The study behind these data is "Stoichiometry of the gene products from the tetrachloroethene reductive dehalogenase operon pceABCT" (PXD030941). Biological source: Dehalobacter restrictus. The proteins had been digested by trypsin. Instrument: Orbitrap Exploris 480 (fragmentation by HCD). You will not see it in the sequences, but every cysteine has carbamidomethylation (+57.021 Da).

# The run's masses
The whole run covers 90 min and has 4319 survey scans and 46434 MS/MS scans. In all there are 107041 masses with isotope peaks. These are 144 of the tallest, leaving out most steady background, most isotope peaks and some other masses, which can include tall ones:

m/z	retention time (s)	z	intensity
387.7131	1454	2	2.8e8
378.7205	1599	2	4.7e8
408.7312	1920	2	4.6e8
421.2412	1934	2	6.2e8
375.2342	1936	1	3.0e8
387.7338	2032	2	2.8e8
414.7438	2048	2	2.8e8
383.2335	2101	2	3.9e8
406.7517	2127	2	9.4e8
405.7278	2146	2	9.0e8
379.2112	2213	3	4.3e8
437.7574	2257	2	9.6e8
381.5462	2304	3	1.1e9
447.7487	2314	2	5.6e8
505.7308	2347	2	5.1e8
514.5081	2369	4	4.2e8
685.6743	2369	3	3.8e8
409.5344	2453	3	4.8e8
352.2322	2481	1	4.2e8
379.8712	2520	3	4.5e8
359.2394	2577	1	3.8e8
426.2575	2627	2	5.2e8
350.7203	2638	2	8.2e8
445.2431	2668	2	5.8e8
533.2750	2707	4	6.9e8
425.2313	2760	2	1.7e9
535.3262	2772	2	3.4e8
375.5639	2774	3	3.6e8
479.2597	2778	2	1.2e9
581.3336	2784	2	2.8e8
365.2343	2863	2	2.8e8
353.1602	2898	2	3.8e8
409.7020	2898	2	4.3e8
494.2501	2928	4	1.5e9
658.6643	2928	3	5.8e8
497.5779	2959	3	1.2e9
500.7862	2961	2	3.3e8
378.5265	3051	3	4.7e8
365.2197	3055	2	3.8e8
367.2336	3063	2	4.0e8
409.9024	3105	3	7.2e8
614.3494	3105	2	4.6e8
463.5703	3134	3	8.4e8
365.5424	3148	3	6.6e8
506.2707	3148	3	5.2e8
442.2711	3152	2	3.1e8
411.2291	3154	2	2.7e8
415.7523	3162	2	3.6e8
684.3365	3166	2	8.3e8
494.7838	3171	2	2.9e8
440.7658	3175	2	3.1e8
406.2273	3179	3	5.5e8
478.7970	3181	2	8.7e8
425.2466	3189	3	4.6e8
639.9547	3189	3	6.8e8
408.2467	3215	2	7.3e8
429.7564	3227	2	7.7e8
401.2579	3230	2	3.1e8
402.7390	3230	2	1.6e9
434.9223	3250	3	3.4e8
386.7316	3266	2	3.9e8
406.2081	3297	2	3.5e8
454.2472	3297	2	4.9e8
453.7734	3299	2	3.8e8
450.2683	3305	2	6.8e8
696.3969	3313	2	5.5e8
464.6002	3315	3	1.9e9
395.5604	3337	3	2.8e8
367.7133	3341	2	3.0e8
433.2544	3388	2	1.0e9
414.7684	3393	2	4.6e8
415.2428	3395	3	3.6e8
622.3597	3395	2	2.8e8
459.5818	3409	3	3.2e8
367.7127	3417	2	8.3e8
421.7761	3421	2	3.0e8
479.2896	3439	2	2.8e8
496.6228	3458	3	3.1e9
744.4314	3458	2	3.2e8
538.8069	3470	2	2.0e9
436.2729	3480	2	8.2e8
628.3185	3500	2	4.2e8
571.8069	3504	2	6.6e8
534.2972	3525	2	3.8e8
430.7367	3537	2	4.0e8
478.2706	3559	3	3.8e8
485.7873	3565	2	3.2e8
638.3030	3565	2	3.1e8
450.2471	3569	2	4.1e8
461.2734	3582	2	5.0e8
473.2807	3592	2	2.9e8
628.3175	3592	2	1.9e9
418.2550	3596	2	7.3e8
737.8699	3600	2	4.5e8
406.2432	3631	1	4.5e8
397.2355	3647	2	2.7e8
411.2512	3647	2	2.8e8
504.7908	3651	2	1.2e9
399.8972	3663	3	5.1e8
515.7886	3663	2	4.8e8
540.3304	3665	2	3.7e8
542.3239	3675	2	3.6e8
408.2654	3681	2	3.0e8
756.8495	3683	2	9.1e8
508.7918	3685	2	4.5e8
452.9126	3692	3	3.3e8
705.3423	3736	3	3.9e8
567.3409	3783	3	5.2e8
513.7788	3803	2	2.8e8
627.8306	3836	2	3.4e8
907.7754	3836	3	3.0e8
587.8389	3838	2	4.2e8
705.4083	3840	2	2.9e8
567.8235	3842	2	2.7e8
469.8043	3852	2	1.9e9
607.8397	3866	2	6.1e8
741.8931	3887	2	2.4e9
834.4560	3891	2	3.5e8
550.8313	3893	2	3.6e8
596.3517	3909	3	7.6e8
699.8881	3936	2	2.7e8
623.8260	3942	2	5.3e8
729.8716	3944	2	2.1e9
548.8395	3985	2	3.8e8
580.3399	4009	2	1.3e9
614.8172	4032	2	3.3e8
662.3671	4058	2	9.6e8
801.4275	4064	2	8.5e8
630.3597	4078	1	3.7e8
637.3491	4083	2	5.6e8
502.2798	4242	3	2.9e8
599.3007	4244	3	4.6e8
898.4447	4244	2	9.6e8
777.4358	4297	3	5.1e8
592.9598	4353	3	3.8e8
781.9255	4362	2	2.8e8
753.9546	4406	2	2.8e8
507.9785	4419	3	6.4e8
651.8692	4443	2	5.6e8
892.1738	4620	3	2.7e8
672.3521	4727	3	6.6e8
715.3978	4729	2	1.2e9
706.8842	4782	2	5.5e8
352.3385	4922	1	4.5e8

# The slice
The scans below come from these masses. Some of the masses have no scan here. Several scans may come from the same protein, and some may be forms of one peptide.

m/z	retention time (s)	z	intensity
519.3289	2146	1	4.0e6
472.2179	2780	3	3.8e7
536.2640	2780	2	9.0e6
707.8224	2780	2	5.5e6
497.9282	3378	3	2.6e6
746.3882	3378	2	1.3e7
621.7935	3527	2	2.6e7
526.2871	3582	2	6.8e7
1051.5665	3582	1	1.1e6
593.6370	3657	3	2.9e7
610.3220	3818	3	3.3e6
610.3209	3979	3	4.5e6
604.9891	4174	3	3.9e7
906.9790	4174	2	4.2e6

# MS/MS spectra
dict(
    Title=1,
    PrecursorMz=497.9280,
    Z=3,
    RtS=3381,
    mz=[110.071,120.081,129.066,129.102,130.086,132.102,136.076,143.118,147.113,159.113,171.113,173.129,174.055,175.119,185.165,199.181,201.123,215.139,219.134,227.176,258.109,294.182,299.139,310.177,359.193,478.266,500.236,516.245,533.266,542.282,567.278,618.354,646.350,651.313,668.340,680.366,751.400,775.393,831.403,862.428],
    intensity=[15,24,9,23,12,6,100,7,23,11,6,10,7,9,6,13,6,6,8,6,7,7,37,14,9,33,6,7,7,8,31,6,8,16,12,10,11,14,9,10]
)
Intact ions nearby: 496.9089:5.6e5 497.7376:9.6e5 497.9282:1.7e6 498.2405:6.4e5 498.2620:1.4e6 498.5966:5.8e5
Candidate: IIEDAAQAIGAEYK, 99%
Source protein: Aminotransferase class I/II-fold pyridoxal phosphate-dependent enzyme (GQ588_13355, A0A857DMF5)
Fragment annotation: 147.113 [y1] | 310.177 [y2] | 567.278 [y5] | 680.366 [y6] | 751.400 [y7] | 227.176 [b2] | 542.282 [b5] | 129.102 [y1-H2O] | 130.086 [y1-NH3] | 862.428 [y8-NH3] | 199.181 [a2] | 129.066 [internal-GA] | 143.118 [internal-IG-CO] | 171.113 [internal-IG] | 258.109 [internal-DAA] | 136.076 [Y immonium]

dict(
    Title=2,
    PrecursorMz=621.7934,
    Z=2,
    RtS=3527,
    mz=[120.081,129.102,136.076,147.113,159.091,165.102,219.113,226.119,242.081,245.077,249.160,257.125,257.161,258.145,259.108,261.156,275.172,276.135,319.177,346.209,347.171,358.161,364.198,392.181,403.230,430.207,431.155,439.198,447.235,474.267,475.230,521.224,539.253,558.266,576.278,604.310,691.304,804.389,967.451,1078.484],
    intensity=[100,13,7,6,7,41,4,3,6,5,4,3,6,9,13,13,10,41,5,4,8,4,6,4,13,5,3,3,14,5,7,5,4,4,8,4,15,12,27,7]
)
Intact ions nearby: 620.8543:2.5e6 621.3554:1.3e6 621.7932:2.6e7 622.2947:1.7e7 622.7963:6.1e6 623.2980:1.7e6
Candidate: FQYLDEWNK, 99%
Source protein: Aminotransferase class I/II-fold pyridoxal phosphate-dependent enzyme (GQ588_13355, A0A857DMF5)
Fragment annotation: 147.113 [y1] | 261.156 [y2] | 447.235 [y3] | 576.278 [y4] | 691.304 [y5] | 804.389 [y6] | 967.451 [y7] | 276.135 [b2] | 439.198 [b3] | 129.102 [y1-H2O] | 430.207 [y3-NH3] | 558.266 [y4-H2O] | 539.253 [y8-H2O^2] | 259.108 [b2-NH3] | 245.077 [internal-DE] | 358.161 [internal-LDE] | 392.181 [internal-YLD] | 431.155 [internal-DEW] | 521.224 [internal-YLDE] | 120.081 [F immonium] | 136.076 [Y immonium] | 159.091 [W immonium]

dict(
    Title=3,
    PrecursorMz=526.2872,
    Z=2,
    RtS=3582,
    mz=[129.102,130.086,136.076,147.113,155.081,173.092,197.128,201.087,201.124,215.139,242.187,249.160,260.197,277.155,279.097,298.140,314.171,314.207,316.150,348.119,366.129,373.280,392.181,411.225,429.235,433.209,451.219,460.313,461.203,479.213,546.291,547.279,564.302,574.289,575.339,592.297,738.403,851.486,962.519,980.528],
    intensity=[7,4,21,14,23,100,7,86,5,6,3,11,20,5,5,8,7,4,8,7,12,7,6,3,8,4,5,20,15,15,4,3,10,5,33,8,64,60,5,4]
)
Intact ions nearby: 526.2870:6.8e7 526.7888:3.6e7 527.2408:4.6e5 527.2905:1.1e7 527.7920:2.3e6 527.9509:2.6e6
Candidate: AELYDSLLK, 99%
Source protein: Aminotransferase class I/II-fold pyridoxal phosphate-dependent enzyme (GQ588_13355, A0A857DMF5)
Fragment annotation: 147.113 [y1] | 260.197 [y2] | 373.280 [y3] | 460.313 [y4] | 575.339 [y5] | 738.403 [y6] | 851.486 [y7] | 980.528 [y8] | 201.087 [b2] | 314.171 [b3] | 129.102 [y1-H2O] | 130.086 [y1-NH3] | 242.187 [y2-H2O] | 962.519 [y8-H2O] | 173.092 [a2] | 201.124 [internal-SL] | 249.160 [internal-LY-CO] | 277.155 [internal-LY] | 279.097 [internal-YD] | 298.140 [internal-DSL-H2O] | 314.207 [internal-SLL] | 316.150 [internal-DSL] | 348.119 [internal-YDS-H2O] | 366.129 [internal-YDS] | 392.181 [internal-LYD] | 429.235 [internal-DSLL] | 479.213 [internal-LYDS] | 136.076 [Y immonium]

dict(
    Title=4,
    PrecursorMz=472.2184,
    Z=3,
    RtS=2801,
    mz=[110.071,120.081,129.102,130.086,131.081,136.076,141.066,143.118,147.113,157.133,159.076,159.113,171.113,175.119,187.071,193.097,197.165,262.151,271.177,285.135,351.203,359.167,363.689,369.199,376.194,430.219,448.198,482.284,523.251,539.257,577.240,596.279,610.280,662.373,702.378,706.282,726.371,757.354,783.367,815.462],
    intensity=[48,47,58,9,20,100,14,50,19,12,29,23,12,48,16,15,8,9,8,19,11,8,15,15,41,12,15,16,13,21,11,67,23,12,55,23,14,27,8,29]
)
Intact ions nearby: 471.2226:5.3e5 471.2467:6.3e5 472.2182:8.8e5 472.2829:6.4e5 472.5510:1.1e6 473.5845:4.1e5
Candidate: YFHEEIGYNSR, 99%
Source protein: Aminotransferase class I/II-fold pyridoxal phosphate-dependent enzyme (GQ588_13355, A0A857DMF5)
Fragment annotation: 175.119 [y1] | 262.151 [y2] | 376.194 [y3] | 539.257 [y4] | 596.279 [y5] | 448.198 [b3] | 577.240 [b4] | 706.282 [b5] | 359.167 [y3-NH3] | 143.118 [internal-IG-CO] | 171.113 [internal-IG] | 285.135 [internal-FH] | 110.071 [H immonium] | 120.081 [F immonium] | 136.076 [Y immonium]

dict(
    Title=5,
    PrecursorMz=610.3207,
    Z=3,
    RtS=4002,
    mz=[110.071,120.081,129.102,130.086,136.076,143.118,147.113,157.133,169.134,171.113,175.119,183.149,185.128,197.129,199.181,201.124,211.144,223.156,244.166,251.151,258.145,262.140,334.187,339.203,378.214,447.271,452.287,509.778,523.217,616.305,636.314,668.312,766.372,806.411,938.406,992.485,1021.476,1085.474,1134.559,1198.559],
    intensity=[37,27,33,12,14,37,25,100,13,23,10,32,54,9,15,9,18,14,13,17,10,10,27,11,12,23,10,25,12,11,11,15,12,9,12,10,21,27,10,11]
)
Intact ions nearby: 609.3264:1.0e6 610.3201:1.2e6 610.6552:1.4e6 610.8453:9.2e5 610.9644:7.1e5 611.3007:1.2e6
Candidate: AIIPVHIFGQMVNM[+15.9949]DK, 90%; else AIIPVHIFGQM[+15.9949]VNMDK, 10%
Source protein: Aminotransferase class I/II-fold pyridoxal phosphate-dependent enzyme (GQ588_13355, A0A857DMF5)
Fragment annotation (first sequence): 147.113 [y1] | 262.140 [y2] | 523.217 [y4] | 938.406 [y8] | 1085.474 [y9] | 1198.559 [y10] | 668.312 [y11^2] | 766.372 [y13^2] | 185.128 [b2] | 129.102 [y1-H2O] | 130.086 [y1-NH3] | 1021.476 [y9-CH4SO] | 1134.559 [y10-CH4SO] | 636.314 [y11-CH4SO^2] | 157.133 [a2] | 169.134 [internal-PV-CO] | 183.149 [internal-IP-CO] | 197.129 [internal-PV] | 211.144 [internal-IP] | 223.156 [internal-HI-CO] | 251.151 [internal-HI] | 334.187 [internal-PVH] | 447.271 [internal-IPVH] | 110.071 [H immonium] | 120.081 [F immonium]

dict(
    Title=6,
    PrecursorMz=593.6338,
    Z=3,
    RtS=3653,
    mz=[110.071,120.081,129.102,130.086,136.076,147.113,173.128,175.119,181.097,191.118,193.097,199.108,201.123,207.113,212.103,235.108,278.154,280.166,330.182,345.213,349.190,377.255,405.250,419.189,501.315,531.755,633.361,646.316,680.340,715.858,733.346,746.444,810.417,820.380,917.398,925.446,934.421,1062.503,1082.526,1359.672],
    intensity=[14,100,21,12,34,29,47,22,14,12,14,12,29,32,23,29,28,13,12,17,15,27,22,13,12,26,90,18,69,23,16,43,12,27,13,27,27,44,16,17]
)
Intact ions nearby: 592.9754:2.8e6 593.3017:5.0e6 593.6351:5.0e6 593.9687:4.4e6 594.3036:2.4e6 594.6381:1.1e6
Candidate: ISFAPTVHDAYNLAMK at M+1, 90%
Source protein: MBL fold metallo-hydrolase (GQ588_08955, A0A857DJT1)
Fragment annotation: 147.113 [y1] | 278.154 [y2] | 349.190 [y3] | 810.417 [y7] | 925.446 [y8] | 1062.503 [y9] | 531.755 [y9^2] | 1359.672 [y12] | 680.340 [y12^2] | 715.858 [y13^2] | 201.123 [b2] | 129.102 [y1-H2O] | 130.086 [y1-NH3] | 330.182 [b3-H2O] | 173.128 [a2] | 181.097 [internal-PT-H2O] | 199.108 [internal-PT] | 207.113 [internal-SF-CO] | 235.108 [internal-SF] | 110.071 [H immonium] | 120.081 [F immonium] | 136.076 [Y immonium]

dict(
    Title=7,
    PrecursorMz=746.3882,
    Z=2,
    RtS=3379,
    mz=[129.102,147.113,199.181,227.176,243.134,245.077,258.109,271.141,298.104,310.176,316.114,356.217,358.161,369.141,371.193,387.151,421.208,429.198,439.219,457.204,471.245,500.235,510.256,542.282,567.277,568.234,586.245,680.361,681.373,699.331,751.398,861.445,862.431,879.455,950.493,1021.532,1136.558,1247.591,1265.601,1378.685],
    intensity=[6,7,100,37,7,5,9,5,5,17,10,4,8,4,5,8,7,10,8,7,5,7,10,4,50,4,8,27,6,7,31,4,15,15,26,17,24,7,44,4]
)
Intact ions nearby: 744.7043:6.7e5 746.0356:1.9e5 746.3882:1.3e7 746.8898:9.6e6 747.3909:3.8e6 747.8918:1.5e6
Same neutral mass as scan 1, in a different charge state and at about the same time. Shared peaks include scan 1's b2, b5, y1, y2, y5, y6 and y7.
Candidate: IIEDAAQAIGAEYK, 99%
Source protein: Aminotransferase class I/II-fold pyridoxal phosphate-dependent enzyme (GQ588_13355, A0A857DMF5)
Fragment annotation: 147.113 [y1] | 310.176 [y2] | 439.219 [y3] | 510.256 [y4] | 567.277 [y5] | 680.361 [y6] | 751.398 [y7] | 879.455 [y8] | 950.493 [y9] | 1021.532 [y10] | 1136.558 [y11] | 1265.601 [y12] | 1378.685 [y13] | 227.176 [b2] | 356.217 [b3] | 471.245 [b4] | 542.282 [b5] | 129.102 [y1-H2O] | 421.208 [y3-H2O] | 861.445 [y8-H2O] | 862.431 [y8-NH3] | 1247.591 [y12-H2O] | 199.181 [a2] | 243.134 [internal-IE] | 245.077 [internal-ED] | 258.109 [internal-DAA] | 271.141 [internal-AAQ] | 298.104 [internal-EDA-H2O] | 316.114 [internal-EDA] | 358.161 [internal-IED] | 371.193 [internal-IGAE] | 387.151 [internal-EDAA] | 429.198 [internal-IEDA]

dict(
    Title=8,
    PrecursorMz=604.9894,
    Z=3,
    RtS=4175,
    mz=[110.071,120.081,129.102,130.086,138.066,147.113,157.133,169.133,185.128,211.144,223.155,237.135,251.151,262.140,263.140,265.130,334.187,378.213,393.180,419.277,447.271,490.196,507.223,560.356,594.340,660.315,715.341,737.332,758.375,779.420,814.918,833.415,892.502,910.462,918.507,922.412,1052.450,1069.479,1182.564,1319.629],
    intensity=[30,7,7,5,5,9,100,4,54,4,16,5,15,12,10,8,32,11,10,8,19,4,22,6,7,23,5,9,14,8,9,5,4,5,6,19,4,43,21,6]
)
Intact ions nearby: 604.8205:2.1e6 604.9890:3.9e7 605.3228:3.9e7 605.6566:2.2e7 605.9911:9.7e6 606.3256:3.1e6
Compared with scan 5, the neutral mass is about 15.99 Da lighter. The peaks in common include scan 5's b2, y1 and y2. Moved by the same mass, divided by the ion's charge: that scan's y4 to 507.223, y8 to 922.412, y9 to 1069.479, y10 to 1182.564, y11^2 to 660.315.
Candidate: AIIPVHIFGQMVNMDK, 99%
Source protein: Aminotransferase class I/II-fold pyridoxal phosphate-dependent enzyme (GQ588_13355, A0A857DMF5)
Fragment annotation: 147.113 [y1] | 262.140 [y2] | 393.180 [y3] | 507.223 [y4] | 737.332 [y6] | 922.412 [y8] | 1069.479 [y9] | 1182.564 [y10] | 1319.629 [y11] | 660.315 [y11^2] | 758.375 [y13^2] | 814.918 [y14^2] | 185.128 [b2] | 129.102 [y1-H2O] | 130.086 [y1-NH3] | 490.196 [y4-NH3] | 1052.450 [y9-NH3] | 157.133 [a2] | 211.144 [internal-IP] | 223.155 [internal-HI-CO] | 237.135 [internal-VH] | 251.151 [internal-HI] | 334.187 [internal-PVH] | 447.271 [internal-IPVH] | 594.340 [internal-PVHIF] | 110.071 [H immonium] | 120.081 [F immonium]

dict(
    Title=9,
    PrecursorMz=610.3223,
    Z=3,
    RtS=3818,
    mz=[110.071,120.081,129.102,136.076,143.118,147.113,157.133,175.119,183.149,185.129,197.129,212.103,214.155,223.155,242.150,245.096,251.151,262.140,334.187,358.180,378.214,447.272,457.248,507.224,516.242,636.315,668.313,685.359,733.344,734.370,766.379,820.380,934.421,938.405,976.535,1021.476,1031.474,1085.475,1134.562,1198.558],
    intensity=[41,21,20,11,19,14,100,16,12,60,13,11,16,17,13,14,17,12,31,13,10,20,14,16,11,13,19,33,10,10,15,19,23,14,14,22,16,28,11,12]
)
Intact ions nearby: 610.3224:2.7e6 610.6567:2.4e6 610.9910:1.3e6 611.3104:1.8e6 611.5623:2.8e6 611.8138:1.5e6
The same precursor as scan 5, but 3 min earlier. A modification may sit on another residue here, which would move the fragments between the two sites. Shared peaks include scan 5's b2, y1, y2, y8, y9, y10, y11^2 and y13^2.
Candidate: AIIPVHIFGQM[+15.9949]VNMDK, 98%
Source protein: Aminotransferase class I/II-fold pyridoxal phosphate-dependent enzyme (GQ588_13355, A0A857DMF5)
Fragment annotation: 147.113 [y1] | 262.140 [y2] | 507.224 [y4] | 938.405 [y8] | 1085.475 [y9] | 1198.558 [y10] | 668.313 [y11^2] | 766.379 [y13^2] | 185.129 [b2] | 129.102 [y1-H2O] | 1021.476 [y9-CH4SO] | 1134.562 [y10-CH4SO] | 636.315 [y11-CH4SO^2] | 734.370 [y13-CH4SO^2] | 157.133 [a2] | 197.129 [internal-PV] | 223.155 [internal-HI-CO] | 251.151 [internal-HI] | 334.187 [internal-PVH] | 447.272 [internal-IPVH] | 110.071 [H immonium] | 120.081 [F immonium]

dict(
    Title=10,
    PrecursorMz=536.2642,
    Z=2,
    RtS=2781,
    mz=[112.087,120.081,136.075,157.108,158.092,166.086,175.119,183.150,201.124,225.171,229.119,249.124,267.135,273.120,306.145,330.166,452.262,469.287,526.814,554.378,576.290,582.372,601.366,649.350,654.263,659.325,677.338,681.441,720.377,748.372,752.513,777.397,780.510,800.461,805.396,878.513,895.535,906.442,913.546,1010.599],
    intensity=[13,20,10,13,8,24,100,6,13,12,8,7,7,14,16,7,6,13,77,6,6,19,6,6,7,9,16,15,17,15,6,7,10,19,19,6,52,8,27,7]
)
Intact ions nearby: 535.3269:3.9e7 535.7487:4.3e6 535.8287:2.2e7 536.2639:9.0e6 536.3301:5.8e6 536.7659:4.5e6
Candidate: RAGAYGTAGTF, 99%
Source protein: Aminotransferase class I/II-fold pyridoxal phosphate-dependent enzyme (GQ588_13355, A0A857DMF5)
Fragment annotation: 166.086 [y1] | 267.135 [y2] | 576.290 [b6] | 677.338 [b7] | 748.372 [b8] | 805.396 [b9] | 906.442 [b10] | 249.124 [y2-H2O] | 306.145 [y3-H2O] | 659.325 [b7-H2O] | 330.166 [b7-H2O^2] | 720.377 [a8] | 777.397 [a9] | 112.087 [R-NH3 immonium] | 120.081 [F immonium] | 136.075 [Y immonium]

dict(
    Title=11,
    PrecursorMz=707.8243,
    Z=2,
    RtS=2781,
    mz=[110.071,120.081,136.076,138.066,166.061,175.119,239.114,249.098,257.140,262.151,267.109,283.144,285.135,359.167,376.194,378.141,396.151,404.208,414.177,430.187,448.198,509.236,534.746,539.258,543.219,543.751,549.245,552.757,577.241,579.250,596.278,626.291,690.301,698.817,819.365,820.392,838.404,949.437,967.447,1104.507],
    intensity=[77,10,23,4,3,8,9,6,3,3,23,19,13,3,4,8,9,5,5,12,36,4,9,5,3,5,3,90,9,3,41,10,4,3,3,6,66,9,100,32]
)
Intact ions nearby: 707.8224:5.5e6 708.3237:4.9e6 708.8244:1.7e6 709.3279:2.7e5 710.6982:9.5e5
Same neutral mass as scan 4, in a different charge state and at about the same time. The peaks in common include scan 4's b3, b4, y1, y2, y3, y4 and y5.
Candidate: YFHEEIGYNSR, 99%
Source protein: Aminotransferase class I/II-fold pyridoxal phosphate-dependent enzyme (GQ588_13355, A0A857DMF5)
Fragment annotation: 175.119 [y1] | 262.151 [y2] | 376.194 [y3] | 539.258 [y4] | 596.278 [y5] | 838.404 [y7] | 967.447 [y8] | 1104.507 [y9] | 552.757 [y9^2] | 626.291 [y10^2] | 448.198 [b3] | 577.241 [b4] | 819.365 [b6] | 359.167 [y3-NH3] | 579.250 [y5-NH3] | 820.392 [y7-H2O] | 949.437 [y8-H2O] | 543.751 [y9-H2O^2] | 430.187 [b3-H2O] | 283.144 [a2] | 549.245 [a4] | 698.817 [precursor-H2O^2] | 239.114 [internal-HE-CO] | 249.098 [internal-HE-H2O] | 257.140 [internal-FH-CO] | 267.109 [internal-HE] | 285.135 [internal-FH] | 378.141 [internal-HEE-H2O] | 396.151 [internal-HEE] | 414.177 [internal-FHE] | 509.236 [internal-HEEI] | 543.219 [internal-FHEE] | 110.071 [H immonium] | 120.081 [F immonium] | 136.076 [Y immonium]

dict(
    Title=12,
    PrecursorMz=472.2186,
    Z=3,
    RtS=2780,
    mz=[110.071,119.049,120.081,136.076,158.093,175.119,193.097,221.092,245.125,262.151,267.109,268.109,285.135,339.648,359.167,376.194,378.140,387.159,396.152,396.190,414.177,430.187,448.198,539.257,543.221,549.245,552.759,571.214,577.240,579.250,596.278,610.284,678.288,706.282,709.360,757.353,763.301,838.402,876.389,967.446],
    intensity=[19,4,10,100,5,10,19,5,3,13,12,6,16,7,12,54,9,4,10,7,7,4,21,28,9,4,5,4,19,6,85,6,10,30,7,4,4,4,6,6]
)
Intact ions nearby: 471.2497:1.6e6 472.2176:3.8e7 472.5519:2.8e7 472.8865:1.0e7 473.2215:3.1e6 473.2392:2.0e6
Same neutral mass as scan 11, in a different charge state and at about the same time. Shared peaks include scan 11's y1, y2, y3, y4, y5, y7, y8 and y9^2.
Candidate: YFHEEIGYNSR, 99%
Source protein: Aminotransferase class I/II-fold pyridoxal phosphate-dependent enzyme (GQ588_13355, A0A857DMF5)
Fragment annotation: 175.119 [y1] | 262.151 [y2] | 376.194 [y3] | 539.257 [y4] | 596.278 [y5] | 709.360 [y6] | 838.402 [y7] | 967.446 [y8] | 552.759 [y9^2] | 448.198 [b3] | 577.240 [b4] | 706.282 [b5] | 876.389 [b7] | 158.093 [y1-NH3] | 245.125 [y2-NH3] | 359.167 [y3-NH3] | 579.250 [y5-NH3] | 430.187 [b3-H2O] | 549.245 [a4] | 678.288 [a5] | 193.097 [internal-GY-CO] | 221.092 [internal-GY] | 267.109 [internal-HE] | 285.135 [internal-FH] | 378.140 [internal-HEE-H2O] | 396.152 [internal-HEE] | 414.177 [internal-FHE] | 543.221 [internal-FHEE] | 110.071 [H immonium] | 120.081 [F immonium] | 136.076 [Y immonium]

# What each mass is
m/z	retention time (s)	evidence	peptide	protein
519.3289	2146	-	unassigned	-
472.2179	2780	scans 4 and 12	YFHEEIGYNSR	Aminotransferase class I/II-fold pyridoxal phosphate-dependent enzyme (A0A857DMF5)
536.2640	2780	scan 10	RAGAYGTAGTF	Aminotransferase class I/II-fold pyridoxal phosphate-dependent enzyme (A0A857DMF5)
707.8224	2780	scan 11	YFHEEIGYNSR	Aminotransferase class I/II-fold pyridoxal phosphate-dependent enzyme (A0A857DMF5)
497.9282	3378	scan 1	IIEDAAQAIGAEYK	Aminotransferase class I/II-fold pyridoxal phosphate-dependent enzyme (A0A857DMF5)
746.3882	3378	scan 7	IIEDAAQAIGAEYK	Aminotransferase class I/II-fold pyridoxal phosphate-dependent enzyme (A0A857DMF5)
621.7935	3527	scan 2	FQYLDEWNK	Aminotransferase class I/II-fold pyridoxal phosphate-dependent enzyme (A0A857DMF5)
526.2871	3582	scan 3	AELYDSLLK	Aminotransferase class I/II-fold pyridoxal phosphate-dependent enzyme (A0A857DMF5)
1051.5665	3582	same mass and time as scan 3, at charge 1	AELYDSLLK	Aminotransferase class I/II-fold pyridoxal phosphate-dependent enzyme (A0A857DMF5)
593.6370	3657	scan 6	ISFAPTVHDAYNLAMK at M+1	MBL fold metallo-hydrolase (A0A857DJT1)
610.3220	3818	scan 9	AIIPVHIFGQM[+15.9949]VNMDK	Aminotransferase class I/II-fold pyridoxal phosphate-dependent enzyme (A0A857DMF5)
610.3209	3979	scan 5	AIIPVHIFGQMVNM[+15.9949]DK (site uncertain)	Aminotransferase class I/II-fold pyridoxal phosphate-dependent enzyme (A0A857DMF5)
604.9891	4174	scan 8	AIIPVHIFGQMVNMDK	Aminotransferase class I/II-fold pyridoxal phosphate-dependent enzyme (A0A857DMF5)
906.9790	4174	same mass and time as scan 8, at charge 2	AIIPVHIFGQMVNMDK	Aminotransferase class I/II-fold pyridoxal phosphate-dependent enzyme (A0A857DMF5)

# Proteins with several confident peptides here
- Scans 1, 2, 3, 4, 5, 7, 8, 9, 10, 11 and 12: 6 peptides of Aminotransferase class I/II-fold pyridoxal phosphate-dependent enzyme (GQ588_13355, A0A857DMF5). These scans cover residues 127-142, 154-167, 170-180, 220-230, 243-251 and 257-265 of its 372 residues.